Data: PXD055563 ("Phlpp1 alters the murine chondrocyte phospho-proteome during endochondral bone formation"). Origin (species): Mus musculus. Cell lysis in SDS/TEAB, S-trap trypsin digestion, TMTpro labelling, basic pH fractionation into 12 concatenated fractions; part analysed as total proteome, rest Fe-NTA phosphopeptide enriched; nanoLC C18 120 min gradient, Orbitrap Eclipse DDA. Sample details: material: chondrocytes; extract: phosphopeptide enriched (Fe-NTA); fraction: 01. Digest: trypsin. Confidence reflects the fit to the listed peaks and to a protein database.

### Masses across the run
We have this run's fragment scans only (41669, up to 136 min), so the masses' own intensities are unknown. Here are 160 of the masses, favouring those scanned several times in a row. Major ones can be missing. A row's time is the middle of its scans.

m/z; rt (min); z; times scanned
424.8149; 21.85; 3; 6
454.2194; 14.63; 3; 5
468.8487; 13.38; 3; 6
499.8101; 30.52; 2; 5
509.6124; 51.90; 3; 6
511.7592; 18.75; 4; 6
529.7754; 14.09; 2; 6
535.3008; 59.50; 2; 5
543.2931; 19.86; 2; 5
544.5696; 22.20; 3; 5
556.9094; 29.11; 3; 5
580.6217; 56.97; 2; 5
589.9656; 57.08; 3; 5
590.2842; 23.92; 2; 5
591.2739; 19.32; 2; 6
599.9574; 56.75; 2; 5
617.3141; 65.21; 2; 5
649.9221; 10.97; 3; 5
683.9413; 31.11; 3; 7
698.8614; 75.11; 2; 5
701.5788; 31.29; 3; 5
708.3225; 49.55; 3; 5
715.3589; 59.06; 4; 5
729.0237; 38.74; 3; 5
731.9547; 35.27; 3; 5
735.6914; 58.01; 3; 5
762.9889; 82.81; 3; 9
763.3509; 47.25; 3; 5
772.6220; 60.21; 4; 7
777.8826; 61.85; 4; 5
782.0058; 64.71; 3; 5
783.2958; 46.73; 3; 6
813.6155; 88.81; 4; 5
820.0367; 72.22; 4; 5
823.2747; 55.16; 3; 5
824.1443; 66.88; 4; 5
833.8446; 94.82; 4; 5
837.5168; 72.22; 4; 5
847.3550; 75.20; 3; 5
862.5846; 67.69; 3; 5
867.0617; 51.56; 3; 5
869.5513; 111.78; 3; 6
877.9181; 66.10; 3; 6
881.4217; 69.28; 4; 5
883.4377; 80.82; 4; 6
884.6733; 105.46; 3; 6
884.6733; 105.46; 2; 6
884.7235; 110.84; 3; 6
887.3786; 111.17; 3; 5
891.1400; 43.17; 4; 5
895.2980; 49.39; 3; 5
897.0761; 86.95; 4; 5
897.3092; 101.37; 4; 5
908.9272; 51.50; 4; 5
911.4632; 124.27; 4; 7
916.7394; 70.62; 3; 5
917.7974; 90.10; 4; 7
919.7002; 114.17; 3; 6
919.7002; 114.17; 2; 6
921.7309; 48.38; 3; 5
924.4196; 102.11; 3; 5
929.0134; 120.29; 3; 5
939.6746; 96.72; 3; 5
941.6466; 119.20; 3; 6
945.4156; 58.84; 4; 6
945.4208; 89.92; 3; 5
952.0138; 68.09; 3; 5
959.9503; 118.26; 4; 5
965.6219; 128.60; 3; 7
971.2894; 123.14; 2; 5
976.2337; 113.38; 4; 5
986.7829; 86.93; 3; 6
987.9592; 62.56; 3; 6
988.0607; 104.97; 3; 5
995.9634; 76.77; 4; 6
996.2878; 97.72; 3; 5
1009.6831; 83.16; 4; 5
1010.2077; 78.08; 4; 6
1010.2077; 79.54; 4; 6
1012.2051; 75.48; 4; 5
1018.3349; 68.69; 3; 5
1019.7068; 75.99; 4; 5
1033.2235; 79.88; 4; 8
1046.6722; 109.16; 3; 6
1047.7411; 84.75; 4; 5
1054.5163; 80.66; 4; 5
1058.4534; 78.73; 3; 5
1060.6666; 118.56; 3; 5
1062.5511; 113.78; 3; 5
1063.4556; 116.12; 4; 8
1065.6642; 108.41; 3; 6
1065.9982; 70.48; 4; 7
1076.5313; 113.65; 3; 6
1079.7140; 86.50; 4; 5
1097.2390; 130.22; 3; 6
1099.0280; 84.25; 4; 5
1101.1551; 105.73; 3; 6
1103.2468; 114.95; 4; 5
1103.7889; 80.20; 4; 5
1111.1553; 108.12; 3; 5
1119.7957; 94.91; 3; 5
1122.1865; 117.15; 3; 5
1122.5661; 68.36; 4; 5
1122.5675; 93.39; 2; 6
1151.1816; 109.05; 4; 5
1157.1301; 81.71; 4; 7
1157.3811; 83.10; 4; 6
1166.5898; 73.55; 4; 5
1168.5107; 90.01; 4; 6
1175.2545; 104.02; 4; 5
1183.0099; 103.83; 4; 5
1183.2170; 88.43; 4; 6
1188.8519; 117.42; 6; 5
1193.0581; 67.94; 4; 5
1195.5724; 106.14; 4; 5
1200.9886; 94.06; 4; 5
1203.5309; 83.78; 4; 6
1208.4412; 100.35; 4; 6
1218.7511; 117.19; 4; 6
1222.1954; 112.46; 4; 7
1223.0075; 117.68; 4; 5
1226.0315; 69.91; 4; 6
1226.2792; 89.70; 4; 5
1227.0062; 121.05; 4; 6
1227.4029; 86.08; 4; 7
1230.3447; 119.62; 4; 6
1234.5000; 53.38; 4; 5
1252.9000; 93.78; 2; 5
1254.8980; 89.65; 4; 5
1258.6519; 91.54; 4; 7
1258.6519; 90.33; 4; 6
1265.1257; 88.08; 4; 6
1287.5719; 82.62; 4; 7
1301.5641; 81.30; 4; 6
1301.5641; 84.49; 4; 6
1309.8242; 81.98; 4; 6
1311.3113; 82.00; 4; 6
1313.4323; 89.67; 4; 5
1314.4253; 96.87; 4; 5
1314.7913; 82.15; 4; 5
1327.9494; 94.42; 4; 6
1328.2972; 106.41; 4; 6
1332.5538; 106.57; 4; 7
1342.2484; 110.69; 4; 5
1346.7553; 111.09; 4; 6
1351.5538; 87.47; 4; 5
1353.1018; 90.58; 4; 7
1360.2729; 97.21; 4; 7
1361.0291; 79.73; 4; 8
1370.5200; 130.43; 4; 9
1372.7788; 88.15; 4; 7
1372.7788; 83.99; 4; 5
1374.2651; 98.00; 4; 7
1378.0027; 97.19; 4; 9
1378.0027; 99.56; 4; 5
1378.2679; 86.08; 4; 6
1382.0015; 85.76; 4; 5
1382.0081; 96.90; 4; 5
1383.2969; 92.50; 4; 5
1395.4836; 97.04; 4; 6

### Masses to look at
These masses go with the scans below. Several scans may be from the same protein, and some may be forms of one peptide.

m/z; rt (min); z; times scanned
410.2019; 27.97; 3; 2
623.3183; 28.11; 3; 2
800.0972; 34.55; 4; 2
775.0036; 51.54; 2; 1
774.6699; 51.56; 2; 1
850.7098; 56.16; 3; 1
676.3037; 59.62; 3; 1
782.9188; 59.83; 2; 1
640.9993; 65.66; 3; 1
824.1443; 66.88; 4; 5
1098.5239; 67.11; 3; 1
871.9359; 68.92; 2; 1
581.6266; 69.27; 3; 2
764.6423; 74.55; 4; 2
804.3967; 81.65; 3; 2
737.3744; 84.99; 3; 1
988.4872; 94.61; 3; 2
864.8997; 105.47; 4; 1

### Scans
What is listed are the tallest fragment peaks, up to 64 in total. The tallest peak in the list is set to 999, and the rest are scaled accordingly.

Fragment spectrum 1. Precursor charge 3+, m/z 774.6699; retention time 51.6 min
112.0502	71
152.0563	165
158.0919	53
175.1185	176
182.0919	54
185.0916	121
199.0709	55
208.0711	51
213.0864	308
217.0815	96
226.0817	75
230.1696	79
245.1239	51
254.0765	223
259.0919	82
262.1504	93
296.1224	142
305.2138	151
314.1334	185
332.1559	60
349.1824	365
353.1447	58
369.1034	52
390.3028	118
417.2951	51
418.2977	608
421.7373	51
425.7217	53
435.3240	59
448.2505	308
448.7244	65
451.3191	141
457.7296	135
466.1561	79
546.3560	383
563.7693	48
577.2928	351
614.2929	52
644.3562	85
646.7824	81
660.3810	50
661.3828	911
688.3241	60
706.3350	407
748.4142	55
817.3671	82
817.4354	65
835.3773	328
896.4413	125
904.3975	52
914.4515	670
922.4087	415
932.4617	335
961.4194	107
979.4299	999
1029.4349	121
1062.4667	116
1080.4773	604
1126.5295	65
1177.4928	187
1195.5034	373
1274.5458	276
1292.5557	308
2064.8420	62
Possible sequences:
* (+304.21)-LQDSS(+79.97)DPDTGSEEEVSSR, fairly high
Identified fragments:
- y9, 979.43
- b3, 661.38
- b1, 418.30
- y10, 1080.48
- y8, 922.41
- y6, 706.34
- b2, 546.36
- y11, 1195.50
- y3, 349.18
- y5, 577.29
- b6-H3PO4, 932.46
- y7, 835.38
- y12, 1292.56
- int DP, 213.09
- y4, 448.25
- y12-H2O, 1274.55
- y11-H2O, 1177.49
- int PDT, 314.13
- y1, 175.12
- cleaved tag, 305.21
- int PDT-H2O, 296.12
- int DP-CO, 185.09
- a1, 390.30
- y10-H2O, 1062.47
- y9-H2O, 961.42
- int DT, 217.08
- y2, 262.15
- b3-NH3, 644.36
- y7-H2O, 817.37
- int EE, 259.09
- y12++, 646.78
- b5-H3PO4, 817.44
- y6-H2O, 688.32
- y3-NH3, 332.16
- int DT-H2O, 199.07
- b4, 748.41
- y1-NH3, 158.09
- y8-H2O, 904.40
- y2-NH3, 245.12

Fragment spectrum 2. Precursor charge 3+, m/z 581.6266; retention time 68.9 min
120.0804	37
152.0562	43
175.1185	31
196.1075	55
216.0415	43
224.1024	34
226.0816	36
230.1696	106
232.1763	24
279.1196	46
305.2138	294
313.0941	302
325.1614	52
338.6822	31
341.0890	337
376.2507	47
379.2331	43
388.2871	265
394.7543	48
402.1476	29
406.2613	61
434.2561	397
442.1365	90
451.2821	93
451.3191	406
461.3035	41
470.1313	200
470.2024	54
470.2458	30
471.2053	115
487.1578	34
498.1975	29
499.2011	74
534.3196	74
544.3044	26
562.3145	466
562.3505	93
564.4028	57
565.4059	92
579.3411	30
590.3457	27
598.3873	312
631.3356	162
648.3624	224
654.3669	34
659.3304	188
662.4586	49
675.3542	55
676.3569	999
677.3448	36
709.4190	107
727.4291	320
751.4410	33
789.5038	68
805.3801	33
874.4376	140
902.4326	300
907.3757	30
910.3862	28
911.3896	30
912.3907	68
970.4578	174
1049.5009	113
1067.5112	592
Possible sequences:
* (+304.21)-EQNPY(+79.97)EK(+304.21)F, high
Identified fragments:
- b3, 676.36
- y5, 1067.51
- b2, 562.31
- b1, 434.26
- int PY(+79.97), 341.09
- y3, 727.43
- y2, 598.39
- int PY(+79.97)-CO, 313.09
- int PY(+79.97)EK(+304.21), 902.43
- cleaved tag, 305.21
- a3, 648.36
- int PY(+79.97)E, 470.13
- b3-NH3, 659.33
- y4, 970.46
- y5-H2O, 1049.50
- y3-H2O, 709.42
- int EK(+304.21), 562.35
- a2, 534.32
- a1, 406.26
- imm(Y(ph)), 216.04
- imm(F), 120.08
- int Y(+79.97)EK(+304.21), 805.38
- b2-H2O, 544.30

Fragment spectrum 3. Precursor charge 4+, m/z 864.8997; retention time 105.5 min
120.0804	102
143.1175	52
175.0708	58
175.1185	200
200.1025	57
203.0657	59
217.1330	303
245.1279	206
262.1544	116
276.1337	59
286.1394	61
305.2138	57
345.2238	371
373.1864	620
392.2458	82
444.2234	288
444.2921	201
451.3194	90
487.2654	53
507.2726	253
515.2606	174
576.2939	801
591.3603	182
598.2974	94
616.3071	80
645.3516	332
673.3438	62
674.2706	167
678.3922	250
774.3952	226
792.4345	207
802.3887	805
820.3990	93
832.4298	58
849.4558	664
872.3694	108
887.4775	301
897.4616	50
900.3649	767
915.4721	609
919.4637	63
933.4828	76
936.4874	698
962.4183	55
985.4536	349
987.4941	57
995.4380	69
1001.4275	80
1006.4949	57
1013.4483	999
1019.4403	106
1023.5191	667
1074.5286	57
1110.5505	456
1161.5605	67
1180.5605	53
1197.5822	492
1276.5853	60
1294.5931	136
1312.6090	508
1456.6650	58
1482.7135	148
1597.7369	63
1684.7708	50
Possible sequences:
* (+304.21)-SDS(+79.97)PEIPFQAATGSSDGLDSSSSGNSFVGLR, high
Identified fragments:
- b6, 1013.45
- b5-H3PO4, 802.39
- b3-H3PO4, 576.29
- b5, 900.36
- y9, 936.49
- y10, 1023.52
- y8, 849.46
- int PFQ, 373.19
- b6-H3PO4, 915.47
- y13, 1312.61
- y12, 1197.58
- y11, 1110.55
- y3, 345.22
- a6, 985.45
- int PF-CO, 217.13
- int PFQA, 444.22
- b2, 507.27
- y6, 678.39
- y7, 792.43
- int PF, 245.13
- y4, 444.29
- y1, 175.12
- y5, 591.36
- int PFQAA, 515.26
- b3, 674.27
- y15, 1482.71
- y13-H2O, 1294.59
- a5, 872.37
- imm(F), 120.08
- b1, 392.25
- int PFQAAT, 616.31
- b6-H2O, 995.44
- y9-NH3, 919.46
- y16, 1597.74
- b4-H3PO4, 673.34
- int DGL, 286.14
- int SD, 203.07
- int FQ, 276.13
- b10, 1456.67
- y8-NH3, 832.43
- int SS, 175.07
- y10-NH3, 1006.49
- int QA, 200.10
- cleaved tag, 305.21
- y12-NH3, 1180.56
- y17, 1684.77

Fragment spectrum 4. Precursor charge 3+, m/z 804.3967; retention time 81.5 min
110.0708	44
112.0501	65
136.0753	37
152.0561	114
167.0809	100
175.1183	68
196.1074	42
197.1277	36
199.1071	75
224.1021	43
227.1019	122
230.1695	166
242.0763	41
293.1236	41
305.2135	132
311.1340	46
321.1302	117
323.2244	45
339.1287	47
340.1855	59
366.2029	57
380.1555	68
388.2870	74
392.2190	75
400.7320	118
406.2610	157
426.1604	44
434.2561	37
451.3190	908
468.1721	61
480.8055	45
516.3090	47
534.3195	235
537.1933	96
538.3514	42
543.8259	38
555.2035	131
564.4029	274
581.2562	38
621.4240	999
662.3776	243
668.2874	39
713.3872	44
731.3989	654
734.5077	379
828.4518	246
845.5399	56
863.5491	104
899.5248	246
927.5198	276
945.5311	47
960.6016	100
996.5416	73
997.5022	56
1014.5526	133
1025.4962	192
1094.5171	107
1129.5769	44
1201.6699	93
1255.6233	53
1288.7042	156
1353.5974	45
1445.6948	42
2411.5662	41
Possible sequences:
* (+304.21)-TQQSPVS(+79.97)N(+0.98)GS(+79.97)PELGIK(+304.21), fairly high
Identified fragments:
- y3, 621.42
- y1, 451.32
- b4-H2O, 731.40
- y4, 734.51
- b6-H2O, 927.52
- y2, 564.40
- b5-H2O, 828.45
- b3, 662.38
- b2, 534.32
- b1, 406.26
- b7-H3PO4, 1014.55
- cleaved tag, 305.21
- int PE, 227.10
- b7-H2O, 1094.52
- y5, 863.55
- y6, 960.60
- y9-H3PO4, 1201.67
- int PE-CO, 199.11
- int PEL, 340.19
- y5-H2O, 845.54
- b6, 945.53
- b2-H2O, 516.31
- b10-H3PO4, 1353.60
- y6++, 480.81
- b8-H3PO4, 1129.58
- y8-H3PO4++, 543.83
- int PV, 197.13

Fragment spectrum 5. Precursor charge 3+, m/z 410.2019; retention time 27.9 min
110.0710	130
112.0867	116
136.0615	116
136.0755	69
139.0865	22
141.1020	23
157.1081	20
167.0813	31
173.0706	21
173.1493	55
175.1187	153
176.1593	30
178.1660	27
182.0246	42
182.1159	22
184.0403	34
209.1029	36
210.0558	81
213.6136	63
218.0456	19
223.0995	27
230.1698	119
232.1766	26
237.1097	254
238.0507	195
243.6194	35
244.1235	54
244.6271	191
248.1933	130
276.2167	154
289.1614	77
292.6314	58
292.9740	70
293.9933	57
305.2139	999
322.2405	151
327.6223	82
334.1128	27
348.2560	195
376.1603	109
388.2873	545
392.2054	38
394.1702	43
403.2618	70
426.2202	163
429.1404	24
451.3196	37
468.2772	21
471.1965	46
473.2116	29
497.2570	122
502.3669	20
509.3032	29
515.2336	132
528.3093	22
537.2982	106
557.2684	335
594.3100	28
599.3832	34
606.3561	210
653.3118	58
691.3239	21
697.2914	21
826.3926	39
Possible sequences: no confident match

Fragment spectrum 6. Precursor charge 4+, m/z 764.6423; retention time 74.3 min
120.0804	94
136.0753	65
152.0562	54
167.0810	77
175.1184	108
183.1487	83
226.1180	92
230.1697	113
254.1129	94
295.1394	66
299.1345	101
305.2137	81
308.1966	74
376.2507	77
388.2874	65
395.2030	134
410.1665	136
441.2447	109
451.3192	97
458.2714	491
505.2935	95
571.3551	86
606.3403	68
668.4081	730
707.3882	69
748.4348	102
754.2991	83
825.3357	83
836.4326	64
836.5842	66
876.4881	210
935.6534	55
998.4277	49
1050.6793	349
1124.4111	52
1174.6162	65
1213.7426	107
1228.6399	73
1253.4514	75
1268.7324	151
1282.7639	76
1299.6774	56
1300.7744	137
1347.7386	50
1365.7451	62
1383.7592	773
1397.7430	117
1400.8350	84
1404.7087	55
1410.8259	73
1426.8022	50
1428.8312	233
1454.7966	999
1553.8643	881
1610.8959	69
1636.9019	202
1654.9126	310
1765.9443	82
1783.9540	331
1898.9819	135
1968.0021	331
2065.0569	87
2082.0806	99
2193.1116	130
Possible sequences:
* (+304.21)-AETTEK(+304.21)DAVTEDS(+79.97)PQPPLPSVR, high
Identified fragments:
- b8, 1454.80
- b9, 1553.86
- b7, 1383.76
- y6, 668.41
- y4, 458.27
- b13-H3PO4, 1968.00
- b11, 1783.95
- b10, 1654.91
- y8-NH3, 876.49
- b10-H2O, 1636.90
- b6, 1268.73
- b12, 1898.98
- b15-H3PO4, 2193.11
- y4-NH3, 441.24
- y1, 175.12
- y7-NH3, 748.43
- b2, 505.29
- int PQ, 226.12
- b14-H3PO4, 2065.06
- y5, 571.36
- b11-H2O, 1765.94
- cleaved tag, 305.21
- b1, 376.25
- int PPL, 308.20
- b4, 707.39
- b3, 606.34
- y11-H3PO4, 1174.62
- b5, 836.43
- b7-H2O, 1365.75
- y13-H3PO4, 1404.71
- a8, 1426.80

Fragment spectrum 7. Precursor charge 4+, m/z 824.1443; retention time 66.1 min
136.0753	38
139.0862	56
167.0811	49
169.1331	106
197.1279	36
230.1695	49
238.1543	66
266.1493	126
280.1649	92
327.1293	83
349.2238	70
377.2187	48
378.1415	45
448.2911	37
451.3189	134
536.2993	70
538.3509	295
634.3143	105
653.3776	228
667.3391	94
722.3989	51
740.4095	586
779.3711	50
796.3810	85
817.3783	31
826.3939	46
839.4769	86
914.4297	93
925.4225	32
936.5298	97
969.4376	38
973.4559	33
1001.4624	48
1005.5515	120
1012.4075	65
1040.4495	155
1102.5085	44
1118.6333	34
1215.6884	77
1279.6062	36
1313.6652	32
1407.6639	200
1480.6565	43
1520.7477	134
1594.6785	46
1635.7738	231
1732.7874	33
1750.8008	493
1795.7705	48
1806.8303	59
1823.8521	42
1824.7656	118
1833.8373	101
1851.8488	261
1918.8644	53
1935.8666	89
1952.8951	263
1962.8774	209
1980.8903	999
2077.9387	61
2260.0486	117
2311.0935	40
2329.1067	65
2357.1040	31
Possible sequences:
* (+304.21)-TEEDRENTQIDDTEPLSPVS(+79.97)N(+0.98)SK(+304.21), fairly high
Identified fragments:
- b14, 1980.89
- b12, 1750.80
- y2, 538.35
- a14, 1952.90
- b13, 1851.85
- b11, 1635.77
- y3, 653.38
- b14-H2O, 1962.88
- b9, 1407.66
- y1, 451.32
- b10, 1520.75
- y7-H3PO4, 1005.55
- b17-H2O, 2260.05
- int PV-CO, 169.13
- b13-H2O, 1833.84
- y9-H3PO4, 1215.69
- b15, 2077.94
- y4-H3PO4, 722.40
- b4, 779.37
- a13, 1823.85
- b8, 1279.61
- int PV, 197.13
- y8-H3PO4, 1118.63
- b12-H2O, 1732.79
- y9, 1313.67
- b18-H2O, 2357.10

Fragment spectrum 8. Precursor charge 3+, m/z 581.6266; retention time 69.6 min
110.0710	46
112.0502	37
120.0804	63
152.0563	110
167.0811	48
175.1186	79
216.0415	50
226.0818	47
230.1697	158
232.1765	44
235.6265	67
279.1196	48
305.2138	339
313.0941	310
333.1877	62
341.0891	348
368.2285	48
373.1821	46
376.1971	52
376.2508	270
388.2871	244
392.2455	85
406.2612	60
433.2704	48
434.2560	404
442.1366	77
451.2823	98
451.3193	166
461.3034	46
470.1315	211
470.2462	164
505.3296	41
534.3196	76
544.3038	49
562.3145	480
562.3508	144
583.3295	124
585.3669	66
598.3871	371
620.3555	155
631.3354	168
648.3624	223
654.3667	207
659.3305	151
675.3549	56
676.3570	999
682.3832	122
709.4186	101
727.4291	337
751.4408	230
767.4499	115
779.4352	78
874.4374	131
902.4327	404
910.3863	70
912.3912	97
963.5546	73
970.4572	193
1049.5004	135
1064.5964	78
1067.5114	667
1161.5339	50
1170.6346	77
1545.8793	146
Same precursor as scan 2. Shared peaks include that scan's b1, b2, b3, y2, y3, y4 and y5.
Possible sequences:
* (+304.21)-EQNPY(+79.97)EK(+304.21)F, high
Identified fragments:
- b3, 676.36
- y5, 1067.51
- b2, 562.31
- int PY(+79.97)EK(+304.21), 902.43
- b1, 434.26
- y2, 598.39
- int PY(+79.97), 341.09
- cleaved tag, 305.21
- y3, 727.43
- int PY(+79.97)-CO, 313.09
- a3, 648.36
- int PY(+79.97)E, 470.13
- y4, 970.46
- b3-NH3, 659.33
- int EK(+304.21), 562.35
- y5-H2O, 1049.50
- y3-H2O, 709.42
- a2, 534.32
- imm(F), 120.08
- a1, 406.26
- imm(Y(ph)), 216.04
- b2-H2O, 544.30

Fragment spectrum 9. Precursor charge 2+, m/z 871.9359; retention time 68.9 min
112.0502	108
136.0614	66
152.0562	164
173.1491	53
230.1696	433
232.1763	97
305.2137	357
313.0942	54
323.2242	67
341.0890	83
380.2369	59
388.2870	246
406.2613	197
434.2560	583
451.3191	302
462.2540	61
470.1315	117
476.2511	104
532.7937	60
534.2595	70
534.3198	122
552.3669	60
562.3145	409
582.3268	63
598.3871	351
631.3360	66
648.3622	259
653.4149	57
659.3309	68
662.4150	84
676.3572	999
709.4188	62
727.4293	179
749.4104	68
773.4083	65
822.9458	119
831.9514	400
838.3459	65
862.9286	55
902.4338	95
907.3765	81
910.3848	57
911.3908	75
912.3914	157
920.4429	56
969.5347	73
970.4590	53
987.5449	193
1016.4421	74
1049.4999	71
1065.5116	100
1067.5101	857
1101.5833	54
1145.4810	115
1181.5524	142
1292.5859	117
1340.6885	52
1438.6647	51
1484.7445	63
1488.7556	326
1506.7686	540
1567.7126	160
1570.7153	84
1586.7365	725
The same neutral mass as scan 2, in a different charge state and at about the same time. Recurring here: that scan's b1, b2, b3, y2, y3, y4 and y5.
Possible sequences:
* (+304.21)-EQNPY(+79.97)EK(+304.21)F, high
Identified fragments:
- b3, 676.36
- y5, 1067.51
- b1, 434.26
- b2, 562.31
- cleaved tag, 305.21
- y2, 598.39
- a3, 648.36
- a1, 406.26
- y3, 727.43
- y6, 1181.55
- a2, 534.32
- p-H3PO4++, 822.95
- int PY(+79.97)E, 470.13
- y7-NH3, 1292.59
- b6, 1145.48
- int PY(+79.97)EK(+304.21), 902.43
- int PY(+79.97), 341.09
- b5, 1016.44
- y5-H2O, 1049.50
- y5++, 534.26
- b3-NH3, 659.33
- b4, 773.41
- y3-H2O, 709.42
- p-H2O++, 862.93
- int PY(+79.97)-CO, 313.09
- y4, 970.46

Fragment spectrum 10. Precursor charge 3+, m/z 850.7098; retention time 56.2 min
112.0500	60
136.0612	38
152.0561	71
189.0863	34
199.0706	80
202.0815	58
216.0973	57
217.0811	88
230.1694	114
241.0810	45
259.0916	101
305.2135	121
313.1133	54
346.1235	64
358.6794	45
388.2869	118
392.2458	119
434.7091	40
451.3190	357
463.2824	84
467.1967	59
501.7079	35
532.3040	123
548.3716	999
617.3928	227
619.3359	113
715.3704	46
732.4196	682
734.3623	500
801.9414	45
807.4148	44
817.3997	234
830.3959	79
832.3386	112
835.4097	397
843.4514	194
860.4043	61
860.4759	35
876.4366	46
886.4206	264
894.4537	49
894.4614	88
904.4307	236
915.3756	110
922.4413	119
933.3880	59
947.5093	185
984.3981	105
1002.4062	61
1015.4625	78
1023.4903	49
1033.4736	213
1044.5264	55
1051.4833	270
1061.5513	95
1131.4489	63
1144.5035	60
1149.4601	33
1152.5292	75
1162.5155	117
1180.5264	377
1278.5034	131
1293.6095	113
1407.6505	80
Possible sequences:
* (+304.21)-SAS(+79.97)SDTSEELNSQDS(+79.97)PK(+304.21), medium
* (+304.21)-SASS(+79.97)DTSEELNSQDS(+79.97)PK(+304.21), very low
Identified fragments for the first candidate:
- y2, 548.37
- y4-H3PO4, 732.42
- b5-H3PO4, 734.36
- b6-H3PO4, 835.41
- b9-H3PO4, 1180.53
- y1, 451.32
- b8-H3PO4, 1051.48
- y3-H3PO4, 617.39
- y6-H3PO4, 947.51
- b9, 1278.50
- b3-H3PO4, 532.30
- cleaved tag, 305.21
- b1, 392.25
- b7-H3PO4, 922.44
- b4-H3PO4, 619.34
- b10-H3PO4, 1293.61
- b5, 832.34
- b6-H2O, 915.38
- int EE, 259.09
- y7-H3PO4, 1061.55
- int DT, 217.08
- b2, 463.28
- int DT-H2O, 199.07
- b11-H3PO4, 1407.65
- y4, 830.40
- int SEE, 346.12
- b8-H2O, 1131.45
- b7-H2O, 1002.41
- b6, 933.39
- int NS, 202.08
- int SQ, 216.10
- y3, 715.37
- int EE-H2O, 241.08
- y5-H3PO4, 860.48
- int TS, 189.09
- b8, 1149.46

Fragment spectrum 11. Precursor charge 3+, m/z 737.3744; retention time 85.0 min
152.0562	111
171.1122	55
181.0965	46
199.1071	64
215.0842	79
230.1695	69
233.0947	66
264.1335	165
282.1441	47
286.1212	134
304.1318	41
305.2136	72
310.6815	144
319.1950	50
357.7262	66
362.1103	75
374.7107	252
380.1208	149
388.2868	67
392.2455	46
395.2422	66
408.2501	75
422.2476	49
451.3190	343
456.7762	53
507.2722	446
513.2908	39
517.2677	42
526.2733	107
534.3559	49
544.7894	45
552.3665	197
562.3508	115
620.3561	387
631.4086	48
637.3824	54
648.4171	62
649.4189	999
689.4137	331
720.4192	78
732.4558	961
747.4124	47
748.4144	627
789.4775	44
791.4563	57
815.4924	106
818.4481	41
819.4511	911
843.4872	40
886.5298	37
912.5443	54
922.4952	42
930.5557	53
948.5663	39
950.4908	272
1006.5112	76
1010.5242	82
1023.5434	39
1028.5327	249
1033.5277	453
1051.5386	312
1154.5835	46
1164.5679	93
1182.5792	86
Possible sequences:
* (+304.21)-SDLQAMTMPTT(+79.97)PTK(+304.21), high
Identified fragments:
- y3, 649.42
- y4-H3PO4, 732.46
- b5, 819.45
- b4, 748.41
- b7-H2O, 1033.53
- b2, 507.27
- b3, 620.36
- y1, 451.32
- b7, 1051.54
- b6, 950.49
- y6, 1028.53
- y2, 552.37
- int PTT(+79.97), 380.12
- int AMT-H2O, 286.12
- b8-H2O, 1164.57
- b8, 1182.58
- y6-H2O, 1010.52
- int MT-H2O, 215.08
- a4, 720.42
- int PTT(+79.97)-H2O, 362.11
- cleaved tag, 305.21
- int MT, 233.09
- int PT, 199.11
- a5, 791.46
- int PT-CO, 171.11
- y6-H3PO4, 930.56
- y2-H2O, 534.36
- y3-H2O, 631.41
- int PT-H2O, 181.10
- b1, 392.25
- a8, 1154.58
- a6, 922.50
- int AMT, 304.13
- a7, 1023.54

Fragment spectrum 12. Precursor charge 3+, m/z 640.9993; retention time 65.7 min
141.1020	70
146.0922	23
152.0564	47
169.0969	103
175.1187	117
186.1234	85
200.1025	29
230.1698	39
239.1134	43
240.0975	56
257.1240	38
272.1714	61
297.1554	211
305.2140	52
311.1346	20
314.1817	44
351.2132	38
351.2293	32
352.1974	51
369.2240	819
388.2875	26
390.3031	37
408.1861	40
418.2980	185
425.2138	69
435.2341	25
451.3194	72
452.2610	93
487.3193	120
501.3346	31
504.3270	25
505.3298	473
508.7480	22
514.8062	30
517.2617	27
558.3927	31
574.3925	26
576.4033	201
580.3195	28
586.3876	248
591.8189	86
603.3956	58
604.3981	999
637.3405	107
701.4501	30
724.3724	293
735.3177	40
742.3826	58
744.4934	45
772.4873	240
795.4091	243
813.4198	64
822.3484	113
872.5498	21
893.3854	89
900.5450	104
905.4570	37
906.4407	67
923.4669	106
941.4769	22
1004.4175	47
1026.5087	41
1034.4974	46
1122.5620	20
Possible sequences:
* (+304.21)-LSVPAQQASGQT(+79.97)PPR, high
Identified fragments:
- b3, 604.40
- y3, 369.22
- b2, 505.33
- y7-H3PO4, 724.37
- b3-H2O, 586.39
- y8-H3PO4, 795.41
- b5, 772.49
- int PAQ, 297.16
- a3, 576.40
- b1, 418.30
- b2-H2O, 487.32
- y1, 175.12
- y7, 822.35
- y6-H3PO4, 637.34
- y9-H3PO4, 923.47
- b6, 900.55
- int PA, 169.10
- y4-H3PO4, 452.26
- y8, 893.39
- int PA-CO, 141.10
- int PAQQ, 425.21
- y2, 272.17
- cleaved tag, 305.21
- y3-NH3, 352.20
- y9-NH3, 1004.42
- a5, 744.49
- y6, 735.32
- int QQ, 257.12
- y3-H2O, 351.21
- a1, 390.30
- b4, 701.45
- int AQ, 200.10
- y5-H3PO4, 580.32
- a6, 872.55
- y11-H3PO4, 1122.56

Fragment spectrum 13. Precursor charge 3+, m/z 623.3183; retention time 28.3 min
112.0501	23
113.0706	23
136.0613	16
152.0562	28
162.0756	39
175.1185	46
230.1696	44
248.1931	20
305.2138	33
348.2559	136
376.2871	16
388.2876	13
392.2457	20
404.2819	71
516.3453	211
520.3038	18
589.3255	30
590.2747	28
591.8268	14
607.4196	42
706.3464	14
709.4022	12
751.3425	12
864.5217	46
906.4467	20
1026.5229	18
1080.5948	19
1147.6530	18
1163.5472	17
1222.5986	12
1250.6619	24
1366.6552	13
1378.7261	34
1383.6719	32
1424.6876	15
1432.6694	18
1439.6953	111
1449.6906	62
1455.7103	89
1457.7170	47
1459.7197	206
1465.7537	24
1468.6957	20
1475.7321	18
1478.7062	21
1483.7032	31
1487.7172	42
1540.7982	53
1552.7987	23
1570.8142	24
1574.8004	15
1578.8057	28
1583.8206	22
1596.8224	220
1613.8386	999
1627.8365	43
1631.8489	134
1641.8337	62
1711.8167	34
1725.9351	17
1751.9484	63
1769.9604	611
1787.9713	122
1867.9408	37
Possible sequences:
* (+304.21)-SQS(+79.97)TSEQEK(+304.21)R, medium
* (+304.21)-SQST(+79.97)SEQEK(+304.21)R, very low
Identified fragments for the first candidate:
- y1, 175.12
- y4, 864.52
- y2, 607.42
- p, 1867.94
- y9-H3PO4, 1378.73
- cleaved tag, 305.21
- b3-H3PO4, 589.33
- y8-H3PO4, 1250.66
- b6-H3PO4, 906.45
- b1, 392.25
- y6, 1080.59
- b2, 520.30
- b8-H3PO4, 1163.55

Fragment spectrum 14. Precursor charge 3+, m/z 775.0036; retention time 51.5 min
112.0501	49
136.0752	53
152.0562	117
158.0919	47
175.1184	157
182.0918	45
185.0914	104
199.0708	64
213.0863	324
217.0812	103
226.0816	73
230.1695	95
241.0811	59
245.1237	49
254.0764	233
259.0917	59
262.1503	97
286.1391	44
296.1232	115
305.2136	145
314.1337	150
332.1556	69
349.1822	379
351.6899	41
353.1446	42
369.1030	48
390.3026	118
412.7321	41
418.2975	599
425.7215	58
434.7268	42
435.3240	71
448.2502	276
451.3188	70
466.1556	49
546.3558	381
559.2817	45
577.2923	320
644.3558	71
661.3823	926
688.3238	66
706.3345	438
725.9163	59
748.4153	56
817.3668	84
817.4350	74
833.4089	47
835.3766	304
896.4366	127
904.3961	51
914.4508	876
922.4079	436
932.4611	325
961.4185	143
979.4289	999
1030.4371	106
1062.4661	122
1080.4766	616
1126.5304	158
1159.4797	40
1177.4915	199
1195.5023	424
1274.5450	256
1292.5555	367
Possible sequences:
* (+304.21)-LQDSS(+79.97)DPDTGSEEEVSSR selected as M+1, fairly high
* (+304.21)-LQDS(+79.97)SDPDTGSEEEVSSR selected as M+1, very low
Identified fragments for the first candidate:
- y9, 979.43
- b3, 661.38
- y10, 1080.48
- b1, 418.30
- y6, 706.33
- y8, 922.41
- y11, 1195.50
- b2, 546.36
- y3, 349.18
- y12, 1292.56
- b6-H3PO4, 932.46
- int DP, 213.09
- y5, 577.29
- y7, 835.38
- y4, 448.25
- y12-H2O, 1274.55
- y11-H2O, 1177.49
- y1, 175.12
- int PDT, 314.13
- cleaved tag, 305.21
- y9-H2O, 961.42
- y10-H2O, 1062.47
- a1, 390.30
- int PDT-H2O, 296.12
- b6, 1030.44
- int DP-CO, 185.09
- int DT, 217.08
- y2, 262.15
- y7-H2O, 817.37
- b5-H3PO4, 817.44
- b3-NH3, 644.36
- y3-NH3, 332.16
- y6-H2O, 688.32
- int DT-H2O, 199.07
- int EE, 259.09
- int EE-H2O, 241.08
- b4, 748.42
- y8-H2O, 904.40
- y2-NH3, 245.12
- y1-NH3, 158.09
- y5-H2O, 559.28

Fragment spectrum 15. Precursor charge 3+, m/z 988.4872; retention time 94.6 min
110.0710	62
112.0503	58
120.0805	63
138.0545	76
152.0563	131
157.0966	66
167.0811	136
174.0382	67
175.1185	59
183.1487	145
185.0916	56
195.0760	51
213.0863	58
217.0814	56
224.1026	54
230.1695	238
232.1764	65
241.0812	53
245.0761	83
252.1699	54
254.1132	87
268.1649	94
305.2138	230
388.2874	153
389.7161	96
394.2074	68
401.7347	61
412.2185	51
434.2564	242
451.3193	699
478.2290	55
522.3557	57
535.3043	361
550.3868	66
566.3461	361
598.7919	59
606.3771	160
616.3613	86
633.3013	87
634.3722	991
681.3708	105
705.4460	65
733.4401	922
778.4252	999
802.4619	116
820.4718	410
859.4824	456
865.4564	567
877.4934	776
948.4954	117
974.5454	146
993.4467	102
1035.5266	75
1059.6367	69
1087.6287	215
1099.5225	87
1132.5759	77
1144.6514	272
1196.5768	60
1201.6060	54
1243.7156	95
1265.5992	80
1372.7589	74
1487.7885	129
Possible sequences:
* (+304.21)-ETVVSGPLGVEDIS(+79.97)PSM(+15.99)SPDDK(+304.21), high
Identified fragments:
- y4, 778.43
- b3, 634.37
- b4, 733.44
- b6, 877.49
- y1, 451.32
- y5, 865.46
- b6-H2O, 859.48
- b5, 820.47
- b2, 535.30
- y2, 566.35
- b9, 1144.65
- b1, 434.26
- cleaved tag, 305.21
- b8, 1087.63
- a3, 606.38
- b7, 974.55
- int PS-H2O, 167.08
- b12, 1487.79
- y6-CH4SO, 948.50
- b5-H2O, 802.46
- y3, 681.37
- y4++, 389.72
- b10, 1243.72
- int GPL, 268.16
- y9-H3PO4++, 633.30
- y7, 1099.52
- b3-H2O, 616.36
- int ED, 245.08
- y21++, 1265.60
- y8-CH4SO, 1132.58
- y7-CH4SO, 1035.53
- b11, 1372.76
- a8, 1059.64
- int GV, 157.10
- a4, 705.45
- y8, 1196.58
- y8++, 598.79
- int PD, 213.09
- int ED-CO, 217.08
- int PS, 185.09

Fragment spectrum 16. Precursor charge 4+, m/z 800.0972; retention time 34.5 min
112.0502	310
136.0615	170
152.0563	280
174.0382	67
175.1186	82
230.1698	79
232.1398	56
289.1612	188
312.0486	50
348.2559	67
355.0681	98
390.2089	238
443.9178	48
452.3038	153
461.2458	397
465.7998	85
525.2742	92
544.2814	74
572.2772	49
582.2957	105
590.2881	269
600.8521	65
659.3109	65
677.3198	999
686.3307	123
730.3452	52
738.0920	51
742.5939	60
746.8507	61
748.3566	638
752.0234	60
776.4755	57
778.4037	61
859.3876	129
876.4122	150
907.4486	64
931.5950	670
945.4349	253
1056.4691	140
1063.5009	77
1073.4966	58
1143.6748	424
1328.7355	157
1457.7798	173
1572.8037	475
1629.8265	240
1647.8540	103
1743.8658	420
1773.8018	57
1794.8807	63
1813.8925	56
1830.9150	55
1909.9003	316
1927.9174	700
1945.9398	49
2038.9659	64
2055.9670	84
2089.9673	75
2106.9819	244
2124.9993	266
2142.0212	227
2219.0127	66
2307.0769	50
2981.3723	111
Possible sequences:
* (+304.21)-GK(+304.21)HPDGEEDGNS(+79.97)DQS(+79.97)QASEATGGR, high
Identified fragments:
- y7, 677.32
- b3, 931.60
- y8, 748.36
- b5, 1143.67
- y5, 461.25
- y6, 590.29
- y10-H3PO4, 945.43
- y4, 390.21
- y3, 289.16
- y9, 876.41
- y9-NH3, 859.39
- b11+++, 582.30
- b9+++, 525.27
- y1, 175.12
- b10+++, 544.28
- b6++, 600.85
- y7-H2O, 659.31
- b12-H3PO4++, 907.45
- b9-H2O++, 778.40
- y11-H3PO4, 1073.50
- b12-H3PO4, 1813.89
- y2, 232.14
- y8-H2O, 730.35
- y6-H2O, 572.28
- b7+++, 443.92

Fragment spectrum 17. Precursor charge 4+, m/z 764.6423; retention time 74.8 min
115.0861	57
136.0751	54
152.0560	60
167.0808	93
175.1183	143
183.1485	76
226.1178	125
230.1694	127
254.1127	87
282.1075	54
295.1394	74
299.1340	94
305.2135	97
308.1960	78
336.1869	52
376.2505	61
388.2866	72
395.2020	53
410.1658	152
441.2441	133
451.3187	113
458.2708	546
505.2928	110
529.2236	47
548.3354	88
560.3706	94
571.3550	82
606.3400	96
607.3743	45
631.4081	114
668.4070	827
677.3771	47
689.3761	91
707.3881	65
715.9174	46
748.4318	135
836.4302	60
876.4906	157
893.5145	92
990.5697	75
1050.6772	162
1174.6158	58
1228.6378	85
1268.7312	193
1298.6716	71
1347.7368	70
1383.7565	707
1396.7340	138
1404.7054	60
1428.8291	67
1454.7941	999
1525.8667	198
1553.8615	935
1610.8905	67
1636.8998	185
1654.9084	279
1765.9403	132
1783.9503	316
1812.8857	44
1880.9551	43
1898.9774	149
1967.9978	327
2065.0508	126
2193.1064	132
Same precursor as scan 6. Recurring here: scan 6's b9, b10, b11, b12, y1, y4, y5 and y6.
Possible sequences:
* (+304.21)-AETTEK(+304.21)DAVTEDS(+79.97)PQPPLPSVR, high
Identified fragments:
- b8, 1454.79
- b9, 1553.86
- y6, 668.41
- b7, 1383.76
- y4, 458.27
- b13-H3PO4, 1968.00
- b11, 1783.95
- b10, 1654.91
- a9, 1525.87
- b6, 1268.73
- b10-H2O, 1636.90
- y8-NH3, 876.49
- b12, 1898.98
- y1, 175.12
- y7-NH3, 748.43
- y4-NH3, 441.24
- b11-H2O, 1765.94
- b15-H3PO4, 2193.11
- b14-H3PO4, 2065.05
- int PQ, 226.12
- b2, 505.29
- cleaved tag, 305.21
- b3, 606.34
- y8, 893.51
- b4-H2O, 689.38
- int K(+304.21)D, 548.34
- y5, 571.36
- int PPL, 308.20
- y9, 990.57
- b4, 707.39
- b1, 376.25
- y13-H3PO4, 1404.71
- b5, 836.43
- y11-H3PO4, 1174.62
- int EK(+304.21)D, 677.38
- b12-H2O, 1880.96

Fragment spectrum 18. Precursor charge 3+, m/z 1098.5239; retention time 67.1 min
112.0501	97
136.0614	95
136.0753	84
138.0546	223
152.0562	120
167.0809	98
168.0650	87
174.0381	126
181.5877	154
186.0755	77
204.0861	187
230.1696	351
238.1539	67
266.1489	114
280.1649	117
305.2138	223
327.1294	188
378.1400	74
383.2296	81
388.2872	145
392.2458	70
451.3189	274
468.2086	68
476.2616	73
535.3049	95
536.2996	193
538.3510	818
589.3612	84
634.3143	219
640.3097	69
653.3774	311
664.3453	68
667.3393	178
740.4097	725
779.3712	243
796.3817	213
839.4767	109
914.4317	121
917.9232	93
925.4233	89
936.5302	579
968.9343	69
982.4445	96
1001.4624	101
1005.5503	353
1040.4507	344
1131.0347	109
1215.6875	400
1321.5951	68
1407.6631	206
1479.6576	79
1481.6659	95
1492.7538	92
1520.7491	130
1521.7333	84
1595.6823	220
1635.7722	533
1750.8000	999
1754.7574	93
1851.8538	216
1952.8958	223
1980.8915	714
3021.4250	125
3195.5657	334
The same neutral mass as scan 7, at another charge. The peaks in common include that scan's b10, b11, b12, b13, b14, y1, y2 and y3.
Possible sequences:
* (+304.21)-TEEDRENTQIDDTEPLSPVS(+79.97)N(+0.98)SK(+304.21), fairly high
Identified fragments:
- b12, 1750.80
- y2, 538.35
- b14, 1980.89
- b11, 1635.77
- y9-H3PO4, 1215.69
- y7-H3PO4, 1005.55
- y3, 653.38
- y1, 451.32
- b4, 779.37
- cleaved tag, 305.21
- a14, 1952.90
- b13, 1851.85
- b9, 1407.66
- b10, 1520.75
- b14-NH3++, 982.44
- b2, 535.30
- b13-NH3++, 917.92
- a10, 1492.75
- b8++, 640.31
- b3, 664.35

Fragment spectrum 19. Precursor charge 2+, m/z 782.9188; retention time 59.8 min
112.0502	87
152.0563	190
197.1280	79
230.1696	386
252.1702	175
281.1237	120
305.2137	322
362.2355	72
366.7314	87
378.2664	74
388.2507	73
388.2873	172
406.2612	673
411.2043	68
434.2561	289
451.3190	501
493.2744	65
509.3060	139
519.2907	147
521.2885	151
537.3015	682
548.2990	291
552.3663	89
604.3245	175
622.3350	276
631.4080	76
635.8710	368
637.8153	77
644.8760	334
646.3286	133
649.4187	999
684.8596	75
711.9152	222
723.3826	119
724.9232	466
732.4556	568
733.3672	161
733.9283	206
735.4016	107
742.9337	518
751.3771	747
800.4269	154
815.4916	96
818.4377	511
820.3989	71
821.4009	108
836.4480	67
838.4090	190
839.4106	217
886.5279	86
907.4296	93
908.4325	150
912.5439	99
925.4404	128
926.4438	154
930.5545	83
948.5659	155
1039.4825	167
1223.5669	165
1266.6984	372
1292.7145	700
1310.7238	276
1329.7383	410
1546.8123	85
Relative to scan 11, the neutral mass is about 645.28 Da lighter. Shared peaks include that scan's y1, y2 and y3. Shifted by that mass: scan 11's b7 to 406.26 (b1 here), b8 to 537.30 (b2 here).
Possible sequences:
* (+304.21)-TMPTT(+79.97)PTK(+304.21), high
Identified fragments:
- y3, 649.42
- b2, 537.30
- b1, 406.26
- y4-H3PO4, 732.46
- b5-H3PO4, 818.44
- y1, 451.32
- cleaved tag, 305.21
- p-H3PO4++, 733.93
- b2-H2O, 519.29
- a2, 509.31
- b4, 735.40
- y2, 552.37
- y4-H3PO4++, 366.73
- y6-H3PO4, 930.55
- y3-H2O, 631.41
- a1, 378.27

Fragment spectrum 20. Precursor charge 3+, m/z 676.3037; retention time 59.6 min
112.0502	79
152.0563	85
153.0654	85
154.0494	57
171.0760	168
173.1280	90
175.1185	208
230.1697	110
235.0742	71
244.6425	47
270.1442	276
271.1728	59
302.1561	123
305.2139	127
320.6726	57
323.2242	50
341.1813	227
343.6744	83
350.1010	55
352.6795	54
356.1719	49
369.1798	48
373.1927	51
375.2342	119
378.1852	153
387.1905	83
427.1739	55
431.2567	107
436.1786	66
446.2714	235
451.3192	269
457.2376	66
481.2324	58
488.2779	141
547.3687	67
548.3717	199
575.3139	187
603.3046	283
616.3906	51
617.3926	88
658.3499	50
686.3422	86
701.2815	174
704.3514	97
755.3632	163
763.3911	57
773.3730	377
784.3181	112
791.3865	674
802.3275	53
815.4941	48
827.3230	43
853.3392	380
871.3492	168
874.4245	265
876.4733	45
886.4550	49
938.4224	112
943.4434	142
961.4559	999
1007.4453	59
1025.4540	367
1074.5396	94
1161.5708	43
Possible sequences:
* (+304.21)-GS(+79.97)GDTSISM(+15.99)DTEASIR, high
Identified fragments:
- y9-CH4SO, 961.46
- y7, 791.39
- y7-H2O, 773.37
- y9, 1025.45
- b4-H3PO4, 603.30
- y8-CH4SO, 874.42
- y4, 446.27
- y1, 175.12
- y5, 575.31
- b4, 701.28
- b6-H2O, 871.35
- b3-H3PO4, 488.28
- cleaved tag, 305.21
- y3, 375.23
- y8, 938.42
- b5-H2O, 784.32
- b2-H3PO4, 431.26
- b5-H3PO4, 704.35
- y10-CH4SO, 1074.54
- y7-H2O++, 387.19
- int SM(+15.99), 235.07
- y2-NH3, 271.17
- y9-H2O, 1007.45
- int SM(+15.99)D, 350.10
- b5, 802.33
- y6-H2O, 658.35
- y11-CH4SO, 1161.57

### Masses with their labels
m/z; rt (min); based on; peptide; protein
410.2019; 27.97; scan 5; unlabelled; -
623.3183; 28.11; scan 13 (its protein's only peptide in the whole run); (+304.21)-SQS(+79.97)TSEQEK(+304.21)R (site uncertain); Bcr (rests on one peptide)
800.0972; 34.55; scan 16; (+304.21)-GK(+304.21)HPDGEEDGNS(+79.97)DQS(+79.97)QASEATGGR; Maged2
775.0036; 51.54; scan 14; (+304.21)-LQDSS(+79.97)DPDTGSEEEVSSR selected as M+1 (site uncertain); Arhgef2
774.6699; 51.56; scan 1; (+304.21)-LQDSS(+79.97)DPDTGSEEEVSSR; Arhgef2
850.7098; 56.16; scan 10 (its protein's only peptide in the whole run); (+304.21)-SAS(+79.97)SDTSEELNSQDS(+79.97)PK(+304.21) (site uncertain); Nherf1 (rests on one peptide)
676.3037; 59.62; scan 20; (+304.21)-GS(+79.97)GDTSISM(+15.99)DTEASIR; Lrrfip1
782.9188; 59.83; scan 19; (+304.21)-TMPTT(+79.97)PTK(+304.21); Maged2
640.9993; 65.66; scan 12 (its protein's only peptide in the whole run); (+304.21)-LSVPAQQASGQT(+79.97)PPR; Elf2 (rests on one peptide)
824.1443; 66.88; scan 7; (+304.21)-TEEDRENTQIDDTEPLSPVS(+79.97)N(+0.98)SK(+304.21); Tp53bp1
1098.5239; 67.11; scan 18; (+304.21)-TEEDRENTQIDDTEPLSPVS(+79.97)N(+0.98)SK(+304.21); Tp53bp1
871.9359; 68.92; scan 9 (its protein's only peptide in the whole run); (+304.21)-EQNPY(+79.97)EK(+304.21)F; Pttg1ip (rests on one peptide)
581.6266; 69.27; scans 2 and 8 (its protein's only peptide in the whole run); (+304.21)-EQNPY(+79.97)EK(+304.21)F; Pttg1ip (rests on one peptide)
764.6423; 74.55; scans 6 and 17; (+304.21)-AETTEK(+304.21)DAVTEDS(+79.97)PQPPLPSVR; Tp53bp1
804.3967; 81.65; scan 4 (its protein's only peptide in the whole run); (+304.21)-TQQSPVS(+79.97)N(+0.98)GS(+79.97)PELGIK(+304.21); Elf2 (rests on one peptide)
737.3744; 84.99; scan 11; (+304.21)-SDLQAMTMPTT(+79.97)PTK(+304.21); Maged2
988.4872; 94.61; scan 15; (+304.21)-ETVVSGPLGVEDIS(+79.97)PSM(+15.99)SPDDK(+304.21); Tp53bp1
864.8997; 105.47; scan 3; (+304.21)-SDS(+79.97)PEIPFQAATGSSDGLDSSSSGNSFVGLR; Tp53bp1

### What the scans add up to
- Scans 3, 6, 7, 15, 17 and 18: 4 peptides of TP53-binding protein 1 (Tp53bp1, P70399). These scans cover residues 536-558, 810-831, 1410-1431 and 1457-1487 of its 1969 residues.
- Scans 4 and 12: 2 peptides of ETS-related transcription factor Elf-2 (Elf2, Q9JHC9). These scans cover residues 182-197 and 512-526 of its 593 residues.
- Scans 11, 16 and 19: 3 peptides of Melanoma-associated antigen D1 (Maged2, Q9ER67). These scans cover residues 111-124 and 180-203 of its 616 residues.